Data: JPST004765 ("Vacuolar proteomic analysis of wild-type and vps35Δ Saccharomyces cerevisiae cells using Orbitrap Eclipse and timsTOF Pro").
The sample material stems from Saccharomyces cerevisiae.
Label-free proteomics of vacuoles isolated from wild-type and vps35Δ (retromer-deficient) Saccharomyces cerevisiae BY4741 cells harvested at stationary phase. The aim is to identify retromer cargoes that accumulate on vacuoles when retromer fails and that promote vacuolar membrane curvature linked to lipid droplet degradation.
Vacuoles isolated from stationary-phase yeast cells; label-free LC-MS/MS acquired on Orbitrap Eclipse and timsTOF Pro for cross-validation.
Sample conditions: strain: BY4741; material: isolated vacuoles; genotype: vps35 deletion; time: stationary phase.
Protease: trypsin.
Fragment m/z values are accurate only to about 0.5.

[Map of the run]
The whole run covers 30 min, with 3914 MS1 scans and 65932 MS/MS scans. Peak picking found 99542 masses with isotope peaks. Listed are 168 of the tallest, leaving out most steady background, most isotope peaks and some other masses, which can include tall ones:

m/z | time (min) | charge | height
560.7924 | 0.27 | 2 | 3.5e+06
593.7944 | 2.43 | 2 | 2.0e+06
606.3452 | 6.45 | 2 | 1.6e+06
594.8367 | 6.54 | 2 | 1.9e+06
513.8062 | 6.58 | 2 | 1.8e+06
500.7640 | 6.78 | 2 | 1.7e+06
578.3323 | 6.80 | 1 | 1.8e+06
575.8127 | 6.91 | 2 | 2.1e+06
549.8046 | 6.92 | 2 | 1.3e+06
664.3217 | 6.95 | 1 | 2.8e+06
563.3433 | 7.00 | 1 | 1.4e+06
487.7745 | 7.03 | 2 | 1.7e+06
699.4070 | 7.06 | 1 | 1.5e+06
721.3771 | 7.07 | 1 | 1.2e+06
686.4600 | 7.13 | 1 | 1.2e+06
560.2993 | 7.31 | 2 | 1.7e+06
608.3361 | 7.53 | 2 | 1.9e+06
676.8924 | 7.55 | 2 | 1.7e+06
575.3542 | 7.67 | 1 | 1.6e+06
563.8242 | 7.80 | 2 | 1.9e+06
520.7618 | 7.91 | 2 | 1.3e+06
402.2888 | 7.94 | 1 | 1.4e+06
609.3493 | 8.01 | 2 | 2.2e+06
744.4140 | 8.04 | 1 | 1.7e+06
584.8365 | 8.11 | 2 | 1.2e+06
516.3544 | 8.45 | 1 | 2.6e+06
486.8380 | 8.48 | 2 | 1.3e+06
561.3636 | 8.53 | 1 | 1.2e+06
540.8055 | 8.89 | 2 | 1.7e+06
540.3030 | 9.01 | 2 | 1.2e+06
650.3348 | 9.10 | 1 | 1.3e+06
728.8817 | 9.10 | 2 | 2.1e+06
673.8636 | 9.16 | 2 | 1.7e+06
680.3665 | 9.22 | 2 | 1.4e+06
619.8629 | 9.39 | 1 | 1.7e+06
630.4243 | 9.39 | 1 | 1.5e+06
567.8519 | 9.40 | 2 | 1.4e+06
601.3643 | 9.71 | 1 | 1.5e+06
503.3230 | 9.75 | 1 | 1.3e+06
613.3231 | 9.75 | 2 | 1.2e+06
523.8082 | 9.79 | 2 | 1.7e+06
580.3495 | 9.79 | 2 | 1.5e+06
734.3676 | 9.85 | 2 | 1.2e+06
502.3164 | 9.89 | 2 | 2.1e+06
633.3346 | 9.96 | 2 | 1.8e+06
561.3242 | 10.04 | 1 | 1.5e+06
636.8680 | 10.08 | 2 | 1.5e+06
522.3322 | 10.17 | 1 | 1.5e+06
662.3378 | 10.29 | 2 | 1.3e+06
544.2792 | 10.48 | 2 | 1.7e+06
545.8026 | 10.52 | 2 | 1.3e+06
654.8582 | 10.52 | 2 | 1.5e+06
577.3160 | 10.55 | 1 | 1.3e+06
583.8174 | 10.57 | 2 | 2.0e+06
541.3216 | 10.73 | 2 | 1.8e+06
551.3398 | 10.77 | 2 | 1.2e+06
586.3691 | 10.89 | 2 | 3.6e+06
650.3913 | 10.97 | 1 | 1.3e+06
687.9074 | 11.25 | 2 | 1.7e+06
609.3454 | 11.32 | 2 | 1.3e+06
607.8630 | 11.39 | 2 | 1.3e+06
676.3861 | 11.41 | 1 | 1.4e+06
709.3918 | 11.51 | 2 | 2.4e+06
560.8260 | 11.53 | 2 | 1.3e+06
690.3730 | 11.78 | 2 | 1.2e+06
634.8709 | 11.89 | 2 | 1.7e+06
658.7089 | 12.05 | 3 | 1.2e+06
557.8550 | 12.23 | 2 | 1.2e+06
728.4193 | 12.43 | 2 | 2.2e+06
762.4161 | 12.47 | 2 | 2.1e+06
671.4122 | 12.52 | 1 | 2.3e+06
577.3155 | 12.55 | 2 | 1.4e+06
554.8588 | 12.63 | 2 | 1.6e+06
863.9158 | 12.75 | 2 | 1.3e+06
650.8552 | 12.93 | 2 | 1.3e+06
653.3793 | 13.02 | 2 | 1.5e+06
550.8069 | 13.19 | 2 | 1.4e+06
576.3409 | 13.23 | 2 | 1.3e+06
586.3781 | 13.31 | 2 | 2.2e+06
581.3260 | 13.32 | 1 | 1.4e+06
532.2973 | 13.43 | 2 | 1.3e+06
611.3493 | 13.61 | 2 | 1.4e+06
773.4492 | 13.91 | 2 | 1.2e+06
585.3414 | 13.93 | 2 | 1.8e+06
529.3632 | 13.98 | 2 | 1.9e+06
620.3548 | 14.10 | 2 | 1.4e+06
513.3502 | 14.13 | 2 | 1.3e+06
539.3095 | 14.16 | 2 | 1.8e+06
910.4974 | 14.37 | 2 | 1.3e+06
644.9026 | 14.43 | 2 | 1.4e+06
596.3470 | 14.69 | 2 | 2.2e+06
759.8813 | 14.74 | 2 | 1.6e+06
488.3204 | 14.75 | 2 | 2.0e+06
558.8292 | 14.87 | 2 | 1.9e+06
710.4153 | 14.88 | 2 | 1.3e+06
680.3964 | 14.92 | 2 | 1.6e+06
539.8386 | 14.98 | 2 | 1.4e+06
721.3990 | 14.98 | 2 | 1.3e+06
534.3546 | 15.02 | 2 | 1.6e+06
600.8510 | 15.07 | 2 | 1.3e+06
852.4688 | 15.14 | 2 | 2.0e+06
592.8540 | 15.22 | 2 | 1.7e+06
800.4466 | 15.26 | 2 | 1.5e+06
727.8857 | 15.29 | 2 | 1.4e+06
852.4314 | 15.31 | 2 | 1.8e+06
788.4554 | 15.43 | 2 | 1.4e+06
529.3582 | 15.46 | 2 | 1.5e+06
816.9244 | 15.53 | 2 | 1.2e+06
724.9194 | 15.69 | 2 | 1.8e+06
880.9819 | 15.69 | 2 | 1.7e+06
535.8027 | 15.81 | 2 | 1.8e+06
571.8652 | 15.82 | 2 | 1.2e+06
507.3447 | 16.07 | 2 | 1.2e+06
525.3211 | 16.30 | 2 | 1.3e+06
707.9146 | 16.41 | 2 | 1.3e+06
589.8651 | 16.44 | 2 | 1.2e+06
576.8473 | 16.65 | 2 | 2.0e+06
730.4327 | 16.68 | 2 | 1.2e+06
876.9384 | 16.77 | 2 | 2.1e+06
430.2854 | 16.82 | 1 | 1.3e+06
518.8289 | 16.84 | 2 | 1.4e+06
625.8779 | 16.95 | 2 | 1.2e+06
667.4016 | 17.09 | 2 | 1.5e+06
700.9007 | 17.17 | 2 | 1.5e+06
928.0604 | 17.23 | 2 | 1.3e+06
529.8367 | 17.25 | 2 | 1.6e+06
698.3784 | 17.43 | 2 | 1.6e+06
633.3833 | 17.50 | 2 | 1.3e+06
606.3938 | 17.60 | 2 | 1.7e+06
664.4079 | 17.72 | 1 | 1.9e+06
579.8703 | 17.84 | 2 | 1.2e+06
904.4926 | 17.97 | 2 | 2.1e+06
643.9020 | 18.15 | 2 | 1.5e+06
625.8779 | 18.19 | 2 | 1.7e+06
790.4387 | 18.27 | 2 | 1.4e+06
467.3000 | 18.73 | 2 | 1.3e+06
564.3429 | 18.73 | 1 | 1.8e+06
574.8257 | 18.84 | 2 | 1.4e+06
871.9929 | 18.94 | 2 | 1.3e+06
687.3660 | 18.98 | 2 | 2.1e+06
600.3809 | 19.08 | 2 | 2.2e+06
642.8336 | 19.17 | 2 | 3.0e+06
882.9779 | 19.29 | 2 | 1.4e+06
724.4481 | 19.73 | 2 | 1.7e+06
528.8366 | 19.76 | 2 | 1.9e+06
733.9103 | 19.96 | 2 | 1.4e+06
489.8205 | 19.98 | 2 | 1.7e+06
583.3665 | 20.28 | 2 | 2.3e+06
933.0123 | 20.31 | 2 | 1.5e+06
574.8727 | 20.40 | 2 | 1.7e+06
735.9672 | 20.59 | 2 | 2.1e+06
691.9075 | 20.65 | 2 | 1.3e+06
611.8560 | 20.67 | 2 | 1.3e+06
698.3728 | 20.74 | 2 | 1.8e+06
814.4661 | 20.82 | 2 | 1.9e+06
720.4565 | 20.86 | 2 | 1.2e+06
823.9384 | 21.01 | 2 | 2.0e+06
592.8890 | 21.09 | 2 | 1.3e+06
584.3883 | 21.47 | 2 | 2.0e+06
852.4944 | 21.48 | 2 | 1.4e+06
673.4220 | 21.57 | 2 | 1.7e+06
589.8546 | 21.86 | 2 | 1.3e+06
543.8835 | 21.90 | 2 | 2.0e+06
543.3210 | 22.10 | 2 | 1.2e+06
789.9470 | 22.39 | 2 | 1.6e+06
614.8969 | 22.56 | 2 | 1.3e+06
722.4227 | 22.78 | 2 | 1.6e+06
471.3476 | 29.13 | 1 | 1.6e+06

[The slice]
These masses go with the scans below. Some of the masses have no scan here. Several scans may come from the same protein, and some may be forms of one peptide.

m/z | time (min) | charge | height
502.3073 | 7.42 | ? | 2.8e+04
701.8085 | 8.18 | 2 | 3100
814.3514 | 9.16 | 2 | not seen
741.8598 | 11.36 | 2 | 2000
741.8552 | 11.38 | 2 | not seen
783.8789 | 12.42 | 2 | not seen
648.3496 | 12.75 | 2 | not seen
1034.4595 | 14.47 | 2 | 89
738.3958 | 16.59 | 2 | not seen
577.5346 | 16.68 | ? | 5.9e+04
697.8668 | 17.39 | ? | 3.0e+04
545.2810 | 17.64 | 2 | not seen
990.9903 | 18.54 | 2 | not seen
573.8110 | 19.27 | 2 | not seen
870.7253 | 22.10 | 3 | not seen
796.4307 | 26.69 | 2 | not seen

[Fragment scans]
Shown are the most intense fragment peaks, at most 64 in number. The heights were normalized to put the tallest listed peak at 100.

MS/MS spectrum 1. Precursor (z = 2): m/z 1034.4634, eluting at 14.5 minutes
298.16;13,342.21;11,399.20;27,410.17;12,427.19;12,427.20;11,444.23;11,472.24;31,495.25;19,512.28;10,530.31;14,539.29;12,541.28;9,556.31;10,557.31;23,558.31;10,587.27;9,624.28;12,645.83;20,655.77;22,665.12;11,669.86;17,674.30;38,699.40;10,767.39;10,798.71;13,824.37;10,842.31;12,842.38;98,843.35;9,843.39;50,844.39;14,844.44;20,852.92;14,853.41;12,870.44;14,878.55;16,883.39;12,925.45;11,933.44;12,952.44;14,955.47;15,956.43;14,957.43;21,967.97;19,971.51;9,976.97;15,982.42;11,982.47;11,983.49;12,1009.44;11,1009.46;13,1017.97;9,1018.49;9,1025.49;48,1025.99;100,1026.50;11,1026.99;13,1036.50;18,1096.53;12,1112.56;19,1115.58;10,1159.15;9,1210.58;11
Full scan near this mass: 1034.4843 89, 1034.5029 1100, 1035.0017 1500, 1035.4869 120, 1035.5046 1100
Peak identities:
ion	m/z
y8	842.38
p-H2O++	1025.49
y6	674.30
y4	472.24
b5	557.31
b10	1112.56
y9	956.43
b5-H2O	539.29
b8-NH3	883.39
b4-NH3	427.19
b4	444.23
b9-NH3	982.47
y8-H2O	824.37
y13++	699.40
b5 isotope	558.31
b7-H2O	767.39
y8 isotope	843.35
y5	587.27
a9	971.51
Best candidate: QSNNINNDVLNPASDMHGQ, 75%

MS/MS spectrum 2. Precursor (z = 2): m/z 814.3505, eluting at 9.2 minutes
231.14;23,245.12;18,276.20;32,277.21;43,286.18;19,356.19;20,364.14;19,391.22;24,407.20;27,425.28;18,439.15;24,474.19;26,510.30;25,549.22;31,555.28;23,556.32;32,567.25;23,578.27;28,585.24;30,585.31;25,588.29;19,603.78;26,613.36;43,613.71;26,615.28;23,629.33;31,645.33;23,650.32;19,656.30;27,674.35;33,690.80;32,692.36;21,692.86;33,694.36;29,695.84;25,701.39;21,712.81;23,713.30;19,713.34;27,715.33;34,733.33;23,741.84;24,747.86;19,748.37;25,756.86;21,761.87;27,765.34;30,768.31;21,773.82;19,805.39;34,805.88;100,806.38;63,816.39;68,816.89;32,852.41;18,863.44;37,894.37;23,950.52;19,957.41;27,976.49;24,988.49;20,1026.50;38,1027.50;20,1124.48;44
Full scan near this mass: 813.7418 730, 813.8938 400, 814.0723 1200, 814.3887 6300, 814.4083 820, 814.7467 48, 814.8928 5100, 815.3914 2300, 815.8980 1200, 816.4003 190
Peak identities:
ion	m/z
b9	1124.48
y8	1026.50
y7	863.44
p-H2O++	805.39
y2	276.20
b6	765.34
b5-NH3	585.24
b4	474.19
y3	391.22
b7	894.37
y11++	692.36
y12++	756.86
y8 isotope	1027.50
y5-NH3	588.29
b2	245.12
Best candidate: DENDKYEETIDEK, 99%

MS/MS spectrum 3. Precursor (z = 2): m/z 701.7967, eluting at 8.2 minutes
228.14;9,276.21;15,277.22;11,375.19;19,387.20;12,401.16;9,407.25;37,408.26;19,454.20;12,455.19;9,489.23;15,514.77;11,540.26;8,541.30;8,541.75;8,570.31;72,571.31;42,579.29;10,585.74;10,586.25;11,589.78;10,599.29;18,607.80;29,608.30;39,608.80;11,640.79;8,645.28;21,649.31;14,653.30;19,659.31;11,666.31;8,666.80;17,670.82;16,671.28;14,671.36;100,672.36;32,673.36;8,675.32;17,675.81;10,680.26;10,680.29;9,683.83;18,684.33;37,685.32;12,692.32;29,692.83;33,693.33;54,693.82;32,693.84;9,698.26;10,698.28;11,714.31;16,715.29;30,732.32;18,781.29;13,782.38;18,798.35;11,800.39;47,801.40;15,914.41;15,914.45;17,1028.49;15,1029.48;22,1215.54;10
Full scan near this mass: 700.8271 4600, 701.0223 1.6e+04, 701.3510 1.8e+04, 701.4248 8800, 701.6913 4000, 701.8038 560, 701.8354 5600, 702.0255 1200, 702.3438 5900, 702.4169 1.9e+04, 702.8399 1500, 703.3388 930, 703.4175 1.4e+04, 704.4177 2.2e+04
Peak identities:
ion	m/z
y5	671.36
y4	570.31
y6	800.39
y3	407.25
p-H2O++	692.83
y5 isotope	672.36
b7-NH3	715.29
y10++	607.80
b4	375.19
y5-H2O	653.30
y6-H2O	782.38
b7	732.32
y7	914.45
b7-H2O	714.31
y6 isotope	801.40
y8	1028.49
y2	276.21
b5	489.23
y8++	514.77
b6-NH3	586.25
y9++	579.29
b3-H2O	228.14
Best candidate: STGENNETYMTR, 99%

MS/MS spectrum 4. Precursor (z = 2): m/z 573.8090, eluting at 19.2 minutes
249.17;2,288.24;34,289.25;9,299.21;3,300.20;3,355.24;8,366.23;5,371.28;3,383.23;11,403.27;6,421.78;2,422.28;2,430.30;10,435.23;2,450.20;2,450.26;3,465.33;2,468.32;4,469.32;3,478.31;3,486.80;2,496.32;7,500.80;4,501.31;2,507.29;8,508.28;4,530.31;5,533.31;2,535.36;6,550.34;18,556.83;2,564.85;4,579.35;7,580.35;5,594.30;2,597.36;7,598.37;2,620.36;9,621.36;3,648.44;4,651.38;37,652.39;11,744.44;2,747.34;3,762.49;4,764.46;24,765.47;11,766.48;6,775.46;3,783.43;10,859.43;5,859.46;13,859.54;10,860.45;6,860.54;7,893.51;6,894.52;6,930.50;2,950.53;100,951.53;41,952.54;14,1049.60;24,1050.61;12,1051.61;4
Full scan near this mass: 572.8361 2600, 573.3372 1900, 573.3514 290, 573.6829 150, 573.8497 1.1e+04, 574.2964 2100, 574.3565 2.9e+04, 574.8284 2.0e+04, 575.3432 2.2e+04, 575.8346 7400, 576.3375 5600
Peak identities:
ion	m/z
y8	950.53
y8 isotope	951.53
y5	651.38
y2	288.24
y6	764.46
y9	1049.60
y4	550.34
b8	859.46
y9 isotope	1050.61
y6 isotope	765.47
b4	383.23
y5 isotope	652.39
a4	355.24
b6	597.36
b6-H2O	579.35
b5	496.32
y7	893.51
y3	403.27
p-H2O++	564.85
a5	468.32
b5-H2O	478.31
b7	744.44
b6 isotope	598.37
y4-NH3	533.31
Best candidate: PVGELTFDLR, 99%

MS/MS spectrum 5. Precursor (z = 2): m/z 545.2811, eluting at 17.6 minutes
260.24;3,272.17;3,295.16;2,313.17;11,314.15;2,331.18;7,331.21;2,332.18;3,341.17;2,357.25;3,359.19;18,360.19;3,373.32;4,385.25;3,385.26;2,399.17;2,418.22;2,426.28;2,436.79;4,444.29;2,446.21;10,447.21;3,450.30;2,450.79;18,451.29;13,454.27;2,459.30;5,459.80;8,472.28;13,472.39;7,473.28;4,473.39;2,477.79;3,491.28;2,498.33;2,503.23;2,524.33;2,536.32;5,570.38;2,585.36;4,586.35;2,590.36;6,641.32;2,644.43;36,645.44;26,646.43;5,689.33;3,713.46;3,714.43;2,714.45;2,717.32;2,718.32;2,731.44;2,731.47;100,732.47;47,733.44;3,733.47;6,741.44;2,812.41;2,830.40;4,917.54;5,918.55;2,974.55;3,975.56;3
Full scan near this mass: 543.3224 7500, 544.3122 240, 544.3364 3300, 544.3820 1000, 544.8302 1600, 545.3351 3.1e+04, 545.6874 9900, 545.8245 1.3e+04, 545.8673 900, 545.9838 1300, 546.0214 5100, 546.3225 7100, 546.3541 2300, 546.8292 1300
Peak identities:
ion	m/z
y7	731.47
y7 isotope	732.47
y6	644.43
b3	359.19
y4	472.28
b4	446.21
a3	331.18
y8++	459.30
y8	917.54
b8	830.40
y3	373.32
y7-H2O	713.46
y2	260.24
a7	689.33
b4 isotope	447.21
b3 isotope	360.19
y9	974.55
b7	717.32
b3-H2O	341.17
b5	503.23
y8 isotope	918.55
a4	418.22
y5-NH3	570.38
b8-H2O	812.41
Best candidate: N(deam)GWSGDVIIK, 98%

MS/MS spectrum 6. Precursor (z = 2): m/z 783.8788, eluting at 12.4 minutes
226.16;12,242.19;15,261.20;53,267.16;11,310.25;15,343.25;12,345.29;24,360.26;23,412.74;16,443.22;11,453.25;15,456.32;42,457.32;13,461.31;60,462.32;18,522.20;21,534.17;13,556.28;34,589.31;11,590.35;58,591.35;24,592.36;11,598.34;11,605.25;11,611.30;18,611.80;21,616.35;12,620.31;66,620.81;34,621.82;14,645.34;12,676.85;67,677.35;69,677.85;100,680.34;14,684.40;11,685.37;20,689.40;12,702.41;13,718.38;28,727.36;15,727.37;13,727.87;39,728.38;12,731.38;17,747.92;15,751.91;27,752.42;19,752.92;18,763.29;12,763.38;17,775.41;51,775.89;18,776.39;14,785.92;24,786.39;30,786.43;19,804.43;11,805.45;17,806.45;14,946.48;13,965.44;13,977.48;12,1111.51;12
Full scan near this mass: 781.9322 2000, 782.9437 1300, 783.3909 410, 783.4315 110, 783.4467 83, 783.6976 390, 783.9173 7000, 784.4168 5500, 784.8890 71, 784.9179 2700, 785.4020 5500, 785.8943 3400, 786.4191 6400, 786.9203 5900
Peak identities:
ion	m/z
y11++	676.85
y10++	620.31
y4	461.31
y5	590.35
y2	261.20
b4	456.32
y9++	556.28
y7-H2O	786.39
y5 isotope	591.35
y6++	345.29
y3	360.26
y4 isotope	462.32
b6	763.38
y12++	727.36
b3-H2O	310.25
b4 isotope	457.32
b5	616.35
y6	689.40
y3-NH3	343.25
b8	977.48
y9	1111.51
y7	804.43
b5-H2O	598.34
Best candidate: ITLQC(cam)M(ox)DVETVNK, 99%

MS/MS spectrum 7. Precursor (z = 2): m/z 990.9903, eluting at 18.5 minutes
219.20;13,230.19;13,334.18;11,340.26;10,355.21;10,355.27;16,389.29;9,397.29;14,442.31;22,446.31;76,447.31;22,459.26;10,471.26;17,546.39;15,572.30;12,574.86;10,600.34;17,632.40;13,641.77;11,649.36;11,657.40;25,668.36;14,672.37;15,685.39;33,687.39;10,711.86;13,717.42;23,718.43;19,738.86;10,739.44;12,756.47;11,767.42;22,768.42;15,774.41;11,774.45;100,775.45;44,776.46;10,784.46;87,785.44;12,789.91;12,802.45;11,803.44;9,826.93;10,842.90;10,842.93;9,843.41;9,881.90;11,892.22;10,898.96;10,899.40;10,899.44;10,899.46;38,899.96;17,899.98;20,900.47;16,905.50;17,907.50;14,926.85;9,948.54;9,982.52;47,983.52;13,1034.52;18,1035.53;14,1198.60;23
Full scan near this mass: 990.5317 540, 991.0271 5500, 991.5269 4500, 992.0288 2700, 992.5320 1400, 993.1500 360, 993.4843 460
Peak identities:
ion	m/z
y8	774.45
b8	784.46
y4	446.31
y8 isotope	775.45
b7	685.39
a7	657.40
y7	717.42
b8-NH3	767.42
b5	442.31
y4 isotope	447.31
y10	1034.52
y9	905.50
b4	355.27
b7-NH3	668.36
y10 isotope	1035.53
b8 isotope	785.44
a8 or y8-H2O	756.47
y17++	898.96
y3	389.29
Best candidate: AIIGSNEVYEMGGDVGTIR, 99%

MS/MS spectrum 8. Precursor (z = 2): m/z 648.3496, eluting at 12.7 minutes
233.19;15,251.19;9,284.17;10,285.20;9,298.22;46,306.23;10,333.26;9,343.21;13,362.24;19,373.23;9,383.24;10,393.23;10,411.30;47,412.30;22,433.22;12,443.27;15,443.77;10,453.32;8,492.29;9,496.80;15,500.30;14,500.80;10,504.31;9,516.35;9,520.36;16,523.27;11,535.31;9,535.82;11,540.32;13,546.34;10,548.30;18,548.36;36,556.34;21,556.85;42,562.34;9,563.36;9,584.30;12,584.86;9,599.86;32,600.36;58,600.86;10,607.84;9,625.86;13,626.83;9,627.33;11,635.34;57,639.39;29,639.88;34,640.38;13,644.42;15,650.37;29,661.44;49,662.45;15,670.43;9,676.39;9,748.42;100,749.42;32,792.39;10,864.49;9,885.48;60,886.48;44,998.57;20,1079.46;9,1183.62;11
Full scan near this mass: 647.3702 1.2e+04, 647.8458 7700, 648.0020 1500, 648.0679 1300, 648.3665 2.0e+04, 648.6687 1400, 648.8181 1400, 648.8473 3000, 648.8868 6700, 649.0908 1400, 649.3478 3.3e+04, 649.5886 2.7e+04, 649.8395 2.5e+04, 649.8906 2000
Peak identities:
ion	m/z
y8	748.42
y9	885.48
y7	635.34
b6	661.44
b4	411.30
b3	298.22
y12++	599.86
y8 isotope	749.42
p-H2O++	639.39
y11++	556.34
y10	998.57
y4	362.24
y6 or b5	548.30
a5	520.36
y9++	443.27
b6 isotope	662.45
a4	383.24
b4-H2O	393.23
Best candidate: PSILHLSGEGSAK, 99%

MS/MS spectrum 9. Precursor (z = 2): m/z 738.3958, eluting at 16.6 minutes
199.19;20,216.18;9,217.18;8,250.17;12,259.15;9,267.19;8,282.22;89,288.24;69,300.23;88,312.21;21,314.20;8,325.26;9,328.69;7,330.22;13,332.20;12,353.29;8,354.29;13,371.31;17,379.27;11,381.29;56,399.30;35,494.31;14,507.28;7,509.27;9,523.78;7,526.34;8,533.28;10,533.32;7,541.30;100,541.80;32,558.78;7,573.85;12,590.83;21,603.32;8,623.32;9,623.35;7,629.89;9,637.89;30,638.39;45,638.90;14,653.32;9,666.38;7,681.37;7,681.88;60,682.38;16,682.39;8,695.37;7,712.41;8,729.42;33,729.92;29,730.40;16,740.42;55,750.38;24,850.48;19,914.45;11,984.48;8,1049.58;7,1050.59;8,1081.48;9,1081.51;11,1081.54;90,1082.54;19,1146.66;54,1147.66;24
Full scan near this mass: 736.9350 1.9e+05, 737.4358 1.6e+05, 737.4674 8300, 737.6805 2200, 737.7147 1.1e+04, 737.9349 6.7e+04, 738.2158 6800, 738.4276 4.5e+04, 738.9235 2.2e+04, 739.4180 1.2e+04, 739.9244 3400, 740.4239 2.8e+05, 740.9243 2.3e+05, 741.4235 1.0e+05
Compared with scan 4, the neutral mass is about 329.17 Da heavier. Shared peaks include scan 4's y2 and y9. Shifted by that mass: scan 4's b4 to 712.41 (b7 here).
Peak identities:
ion	m/z
y2	288.24
y10	1146.66
a4	399.30
p-H2O++	729.42
y11++	637.89
y10 isotope	1147.66
b3-H2O	312.21
b3	330.22
y10++	573.85
y4-NH3	533.28
b5-NH3	509.27
b7	712.41
b5	526.34
y9	1049.58
b7-NH3	695.37
y12++	681.37
Best candidate: NSKPVGELTFDLR, 99%

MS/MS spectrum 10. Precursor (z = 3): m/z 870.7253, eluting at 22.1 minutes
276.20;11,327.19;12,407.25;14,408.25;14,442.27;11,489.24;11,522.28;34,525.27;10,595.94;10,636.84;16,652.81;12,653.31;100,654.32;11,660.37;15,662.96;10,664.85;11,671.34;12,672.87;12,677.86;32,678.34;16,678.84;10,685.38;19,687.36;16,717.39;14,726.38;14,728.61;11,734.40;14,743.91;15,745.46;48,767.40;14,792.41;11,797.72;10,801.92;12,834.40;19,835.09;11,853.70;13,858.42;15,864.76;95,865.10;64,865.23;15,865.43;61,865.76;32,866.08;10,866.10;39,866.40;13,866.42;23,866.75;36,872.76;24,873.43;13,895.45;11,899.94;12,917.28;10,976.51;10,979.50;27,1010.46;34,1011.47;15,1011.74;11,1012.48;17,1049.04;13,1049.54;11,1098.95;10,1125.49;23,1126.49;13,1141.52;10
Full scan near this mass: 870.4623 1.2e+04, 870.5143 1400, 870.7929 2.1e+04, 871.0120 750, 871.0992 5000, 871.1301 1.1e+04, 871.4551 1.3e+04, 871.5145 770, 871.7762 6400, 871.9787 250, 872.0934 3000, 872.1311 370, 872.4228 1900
Peak identities:
ion	m/z
y5	653.31
p-H2O+++	864.76
y8	1010.46
y4	522.28
b12-H2O++	677.86
b17++	979.50
y9	1125.49
b9-NH3	1012.48
b15++	858.42
y3	407.25
y9 isotope	1126.49
b6	671.34
y2	276.20
y5 isotope	654.32
y7	895.45
b5-NH3	525.27
b10-NH3	1141.52
Best candidate: QIGGWEDKDELTLDDELMDMTR, 90%

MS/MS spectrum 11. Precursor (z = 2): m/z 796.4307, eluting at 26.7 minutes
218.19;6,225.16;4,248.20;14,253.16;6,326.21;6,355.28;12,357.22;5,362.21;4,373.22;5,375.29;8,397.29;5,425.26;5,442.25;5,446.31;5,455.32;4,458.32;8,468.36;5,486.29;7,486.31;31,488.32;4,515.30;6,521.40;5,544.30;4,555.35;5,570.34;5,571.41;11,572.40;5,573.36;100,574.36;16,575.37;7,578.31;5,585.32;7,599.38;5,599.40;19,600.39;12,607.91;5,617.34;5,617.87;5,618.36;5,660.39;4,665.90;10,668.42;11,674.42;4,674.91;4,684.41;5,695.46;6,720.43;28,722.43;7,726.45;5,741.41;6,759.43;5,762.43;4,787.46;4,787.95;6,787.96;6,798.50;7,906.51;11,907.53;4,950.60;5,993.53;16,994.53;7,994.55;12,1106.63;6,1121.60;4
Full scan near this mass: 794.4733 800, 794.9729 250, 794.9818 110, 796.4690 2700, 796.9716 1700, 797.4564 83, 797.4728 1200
Peak identities:
ion	m/z
y5	573.36
b4	486.31
y6	720.43
b5	599.40
y8	993.53
y5 isotope	574.36
y2	248.20
y7	906.51
a5	571.41
b6-H2O	668.42
y8 isotope	994.53
y9	1106.63
y10++	617.87
y5-H2O	555.35
b4-H2O	468.36
y11++	674.42
y7 isotope	907.53
p-H2O++	787.46
Best candidate: LMLQISWFPIDTK, 99%

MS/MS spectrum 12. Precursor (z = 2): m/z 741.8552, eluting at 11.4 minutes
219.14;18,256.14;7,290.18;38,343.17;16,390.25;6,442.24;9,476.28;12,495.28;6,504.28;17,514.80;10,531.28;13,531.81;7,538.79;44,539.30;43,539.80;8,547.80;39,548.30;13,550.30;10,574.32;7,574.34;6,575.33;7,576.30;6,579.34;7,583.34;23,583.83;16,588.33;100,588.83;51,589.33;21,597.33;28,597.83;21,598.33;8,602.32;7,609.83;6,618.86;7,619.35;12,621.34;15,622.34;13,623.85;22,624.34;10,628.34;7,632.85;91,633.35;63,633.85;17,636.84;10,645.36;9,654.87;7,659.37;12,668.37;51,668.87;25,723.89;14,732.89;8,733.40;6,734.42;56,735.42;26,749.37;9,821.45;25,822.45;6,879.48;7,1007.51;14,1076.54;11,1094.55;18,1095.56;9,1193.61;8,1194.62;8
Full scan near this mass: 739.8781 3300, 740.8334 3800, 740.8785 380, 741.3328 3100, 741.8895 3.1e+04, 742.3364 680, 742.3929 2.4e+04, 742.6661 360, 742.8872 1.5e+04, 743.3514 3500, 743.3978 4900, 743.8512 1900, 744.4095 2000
Peak identities:
ion	m/z
y6-NH3 or b11-H2O++	588.33
b12++	632.85
b6	734.42
b13++	668.37
b10++	547.80
y3	290.18
b11++	597.33
b6 isotope	735.42
b7	821.45
y2	219.14
b10	1094.55
b9++	504.28
b5	621.34
b9	1007.51
y5	476.28
b10-H2O	1076.54
b4	550.30
y8	749.37
b10 isotope	1095.56
p-H2O++	732.89
b11	1193.61
b7 isotope	822.45
Best candidate: YRTEALSGESVAAE, 99%

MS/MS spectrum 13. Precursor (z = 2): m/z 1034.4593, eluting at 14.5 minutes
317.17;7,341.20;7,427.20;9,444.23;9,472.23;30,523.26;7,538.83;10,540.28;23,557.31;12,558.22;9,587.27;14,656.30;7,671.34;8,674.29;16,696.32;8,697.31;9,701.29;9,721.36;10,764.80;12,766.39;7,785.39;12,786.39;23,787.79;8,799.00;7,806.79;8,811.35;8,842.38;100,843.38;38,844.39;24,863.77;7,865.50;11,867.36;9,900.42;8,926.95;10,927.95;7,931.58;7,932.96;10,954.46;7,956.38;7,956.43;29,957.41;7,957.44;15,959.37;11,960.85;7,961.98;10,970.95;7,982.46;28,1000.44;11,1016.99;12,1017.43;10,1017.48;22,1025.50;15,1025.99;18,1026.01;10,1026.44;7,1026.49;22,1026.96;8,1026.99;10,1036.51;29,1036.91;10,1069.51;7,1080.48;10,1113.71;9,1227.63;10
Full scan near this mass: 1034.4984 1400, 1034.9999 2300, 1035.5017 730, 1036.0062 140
Peak identities:
ion	m/z
y8	842.38
y8 isotope	843.38
y4	472.23
y9	956.43
b9-NH3	982.46
b5-NH3	540.28
y6	674.29
p-H2O++	1025.50
y5	587.27
b5	557.31
b7	785.39
y17++	926.95
b17++	932.96
b4-NH3	427.20
b4	444.23
b6	671.34
b8	900.42
y10	1069.51
y6-H2O	656.30
y9 isotope	957.41
y3	341.20
Best candidate: QSNNINNDVLNPASDMHGQ, 99%

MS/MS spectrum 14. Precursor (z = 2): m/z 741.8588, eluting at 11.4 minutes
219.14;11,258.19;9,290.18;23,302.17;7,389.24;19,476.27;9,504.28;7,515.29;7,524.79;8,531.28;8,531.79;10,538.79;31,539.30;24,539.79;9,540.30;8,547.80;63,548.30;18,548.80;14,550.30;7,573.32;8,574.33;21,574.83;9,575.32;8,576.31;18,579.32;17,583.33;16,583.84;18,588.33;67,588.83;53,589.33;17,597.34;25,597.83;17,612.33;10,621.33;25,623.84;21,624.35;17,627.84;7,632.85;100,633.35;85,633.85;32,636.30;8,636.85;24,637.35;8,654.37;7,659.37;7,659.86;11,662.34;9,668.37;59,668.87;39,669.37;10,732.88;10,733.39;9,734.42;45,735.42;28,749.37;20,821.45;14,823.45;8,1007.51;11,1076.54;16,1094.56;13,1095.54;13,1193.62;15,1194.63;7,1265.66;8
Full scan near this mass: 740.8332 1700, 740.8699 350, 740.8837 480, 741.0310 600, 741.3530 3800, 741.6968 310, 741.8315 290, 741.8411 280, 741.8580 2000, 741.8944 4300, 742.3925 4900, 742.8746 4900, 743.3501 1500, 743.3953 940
Same precursor as scan 12 and at about the same time. Shared peaks include scan 12's b11, b11++, b12++, b13++, y2, y3, y5 and y8.
Peak identities:
ion	m/z
b12++	632.85
y6-NH3 or b11-H2O++	588.33
b10++	547.80
b13++	668.37
b6	734.42
b6 isotope	735.42
b5	621.33
b11++	597.34
y3	290.18
y8	749.37
y4	389.24
b10-H2O	1076.54
b11	1193.62
b7	821.45
b10	1094.56
b9	1007.51
y2	219.14
p-H2O++	732.88
y5	476.27
y7	662.34
b11 isotope	1194.63
b9++	504.28
b13-H2O++	659.37
b2-H2O	302.17
b4	550.30
Best candidate: YRTEALSGESVAAE, 99%

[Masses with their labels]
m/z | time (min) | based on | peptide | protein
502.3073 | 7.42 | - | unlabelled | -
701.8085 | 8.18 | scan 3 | STGENNETYMTR | CDC11
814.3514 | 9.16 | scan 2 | DENDKYEETIDEK | TCB1
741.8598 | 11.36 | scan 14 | YRTEALSGESVAAE | CDC11
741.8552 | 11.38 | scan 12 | YRTEALSGESVAAE | CDC11
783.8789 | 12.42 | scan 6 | ITLQC(cam)M(ox)DVETVNK | TCB1
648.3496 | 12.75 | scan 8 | PSILHLSGEGSAK | TCB1
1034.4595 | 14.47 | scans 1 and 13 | QSNNINNDVLNPASDMHGQ | CDC11
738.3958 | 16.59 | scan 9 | NSKPVGELTFDLR | TCB1 (or a close relative)
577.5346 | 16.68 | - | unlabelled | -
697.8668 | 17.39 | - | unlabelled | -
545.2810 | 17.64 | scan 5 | N(deam)GWSGDVIIK | TCB1
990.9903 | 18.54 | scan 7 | AIIGSNEVYEMGGDVGTIR | CDC11
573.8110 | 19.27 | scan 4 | PVGELTFDLR | TCB1 (or a close relative)
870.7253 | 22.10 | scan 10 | QIGGWEDKDELTLDDELMDMTR | TCB1
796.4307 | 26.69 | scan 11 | LMLQISWFPIDTK | TCB1

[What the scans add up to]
- Scans 2, 4, 5, 6, 8, 9, 10 and 11: 8 peptides of Tricalbin-1 (TCB1, Q12466). These scans cover residues 70-91, 493-505, 721-733, 751-763, 904-913 and 955-980 of its 1186 residues. 2 of the peptides could also come from a close relative.
- Scans 3, 7, 12, 13 and 14: 4 peptides of Cell division control protein 11 (CDC11, P32458). These scans cover residues 227-245, 291-304 and 332-362 of its 415 residues. Scan 1 may belong here too.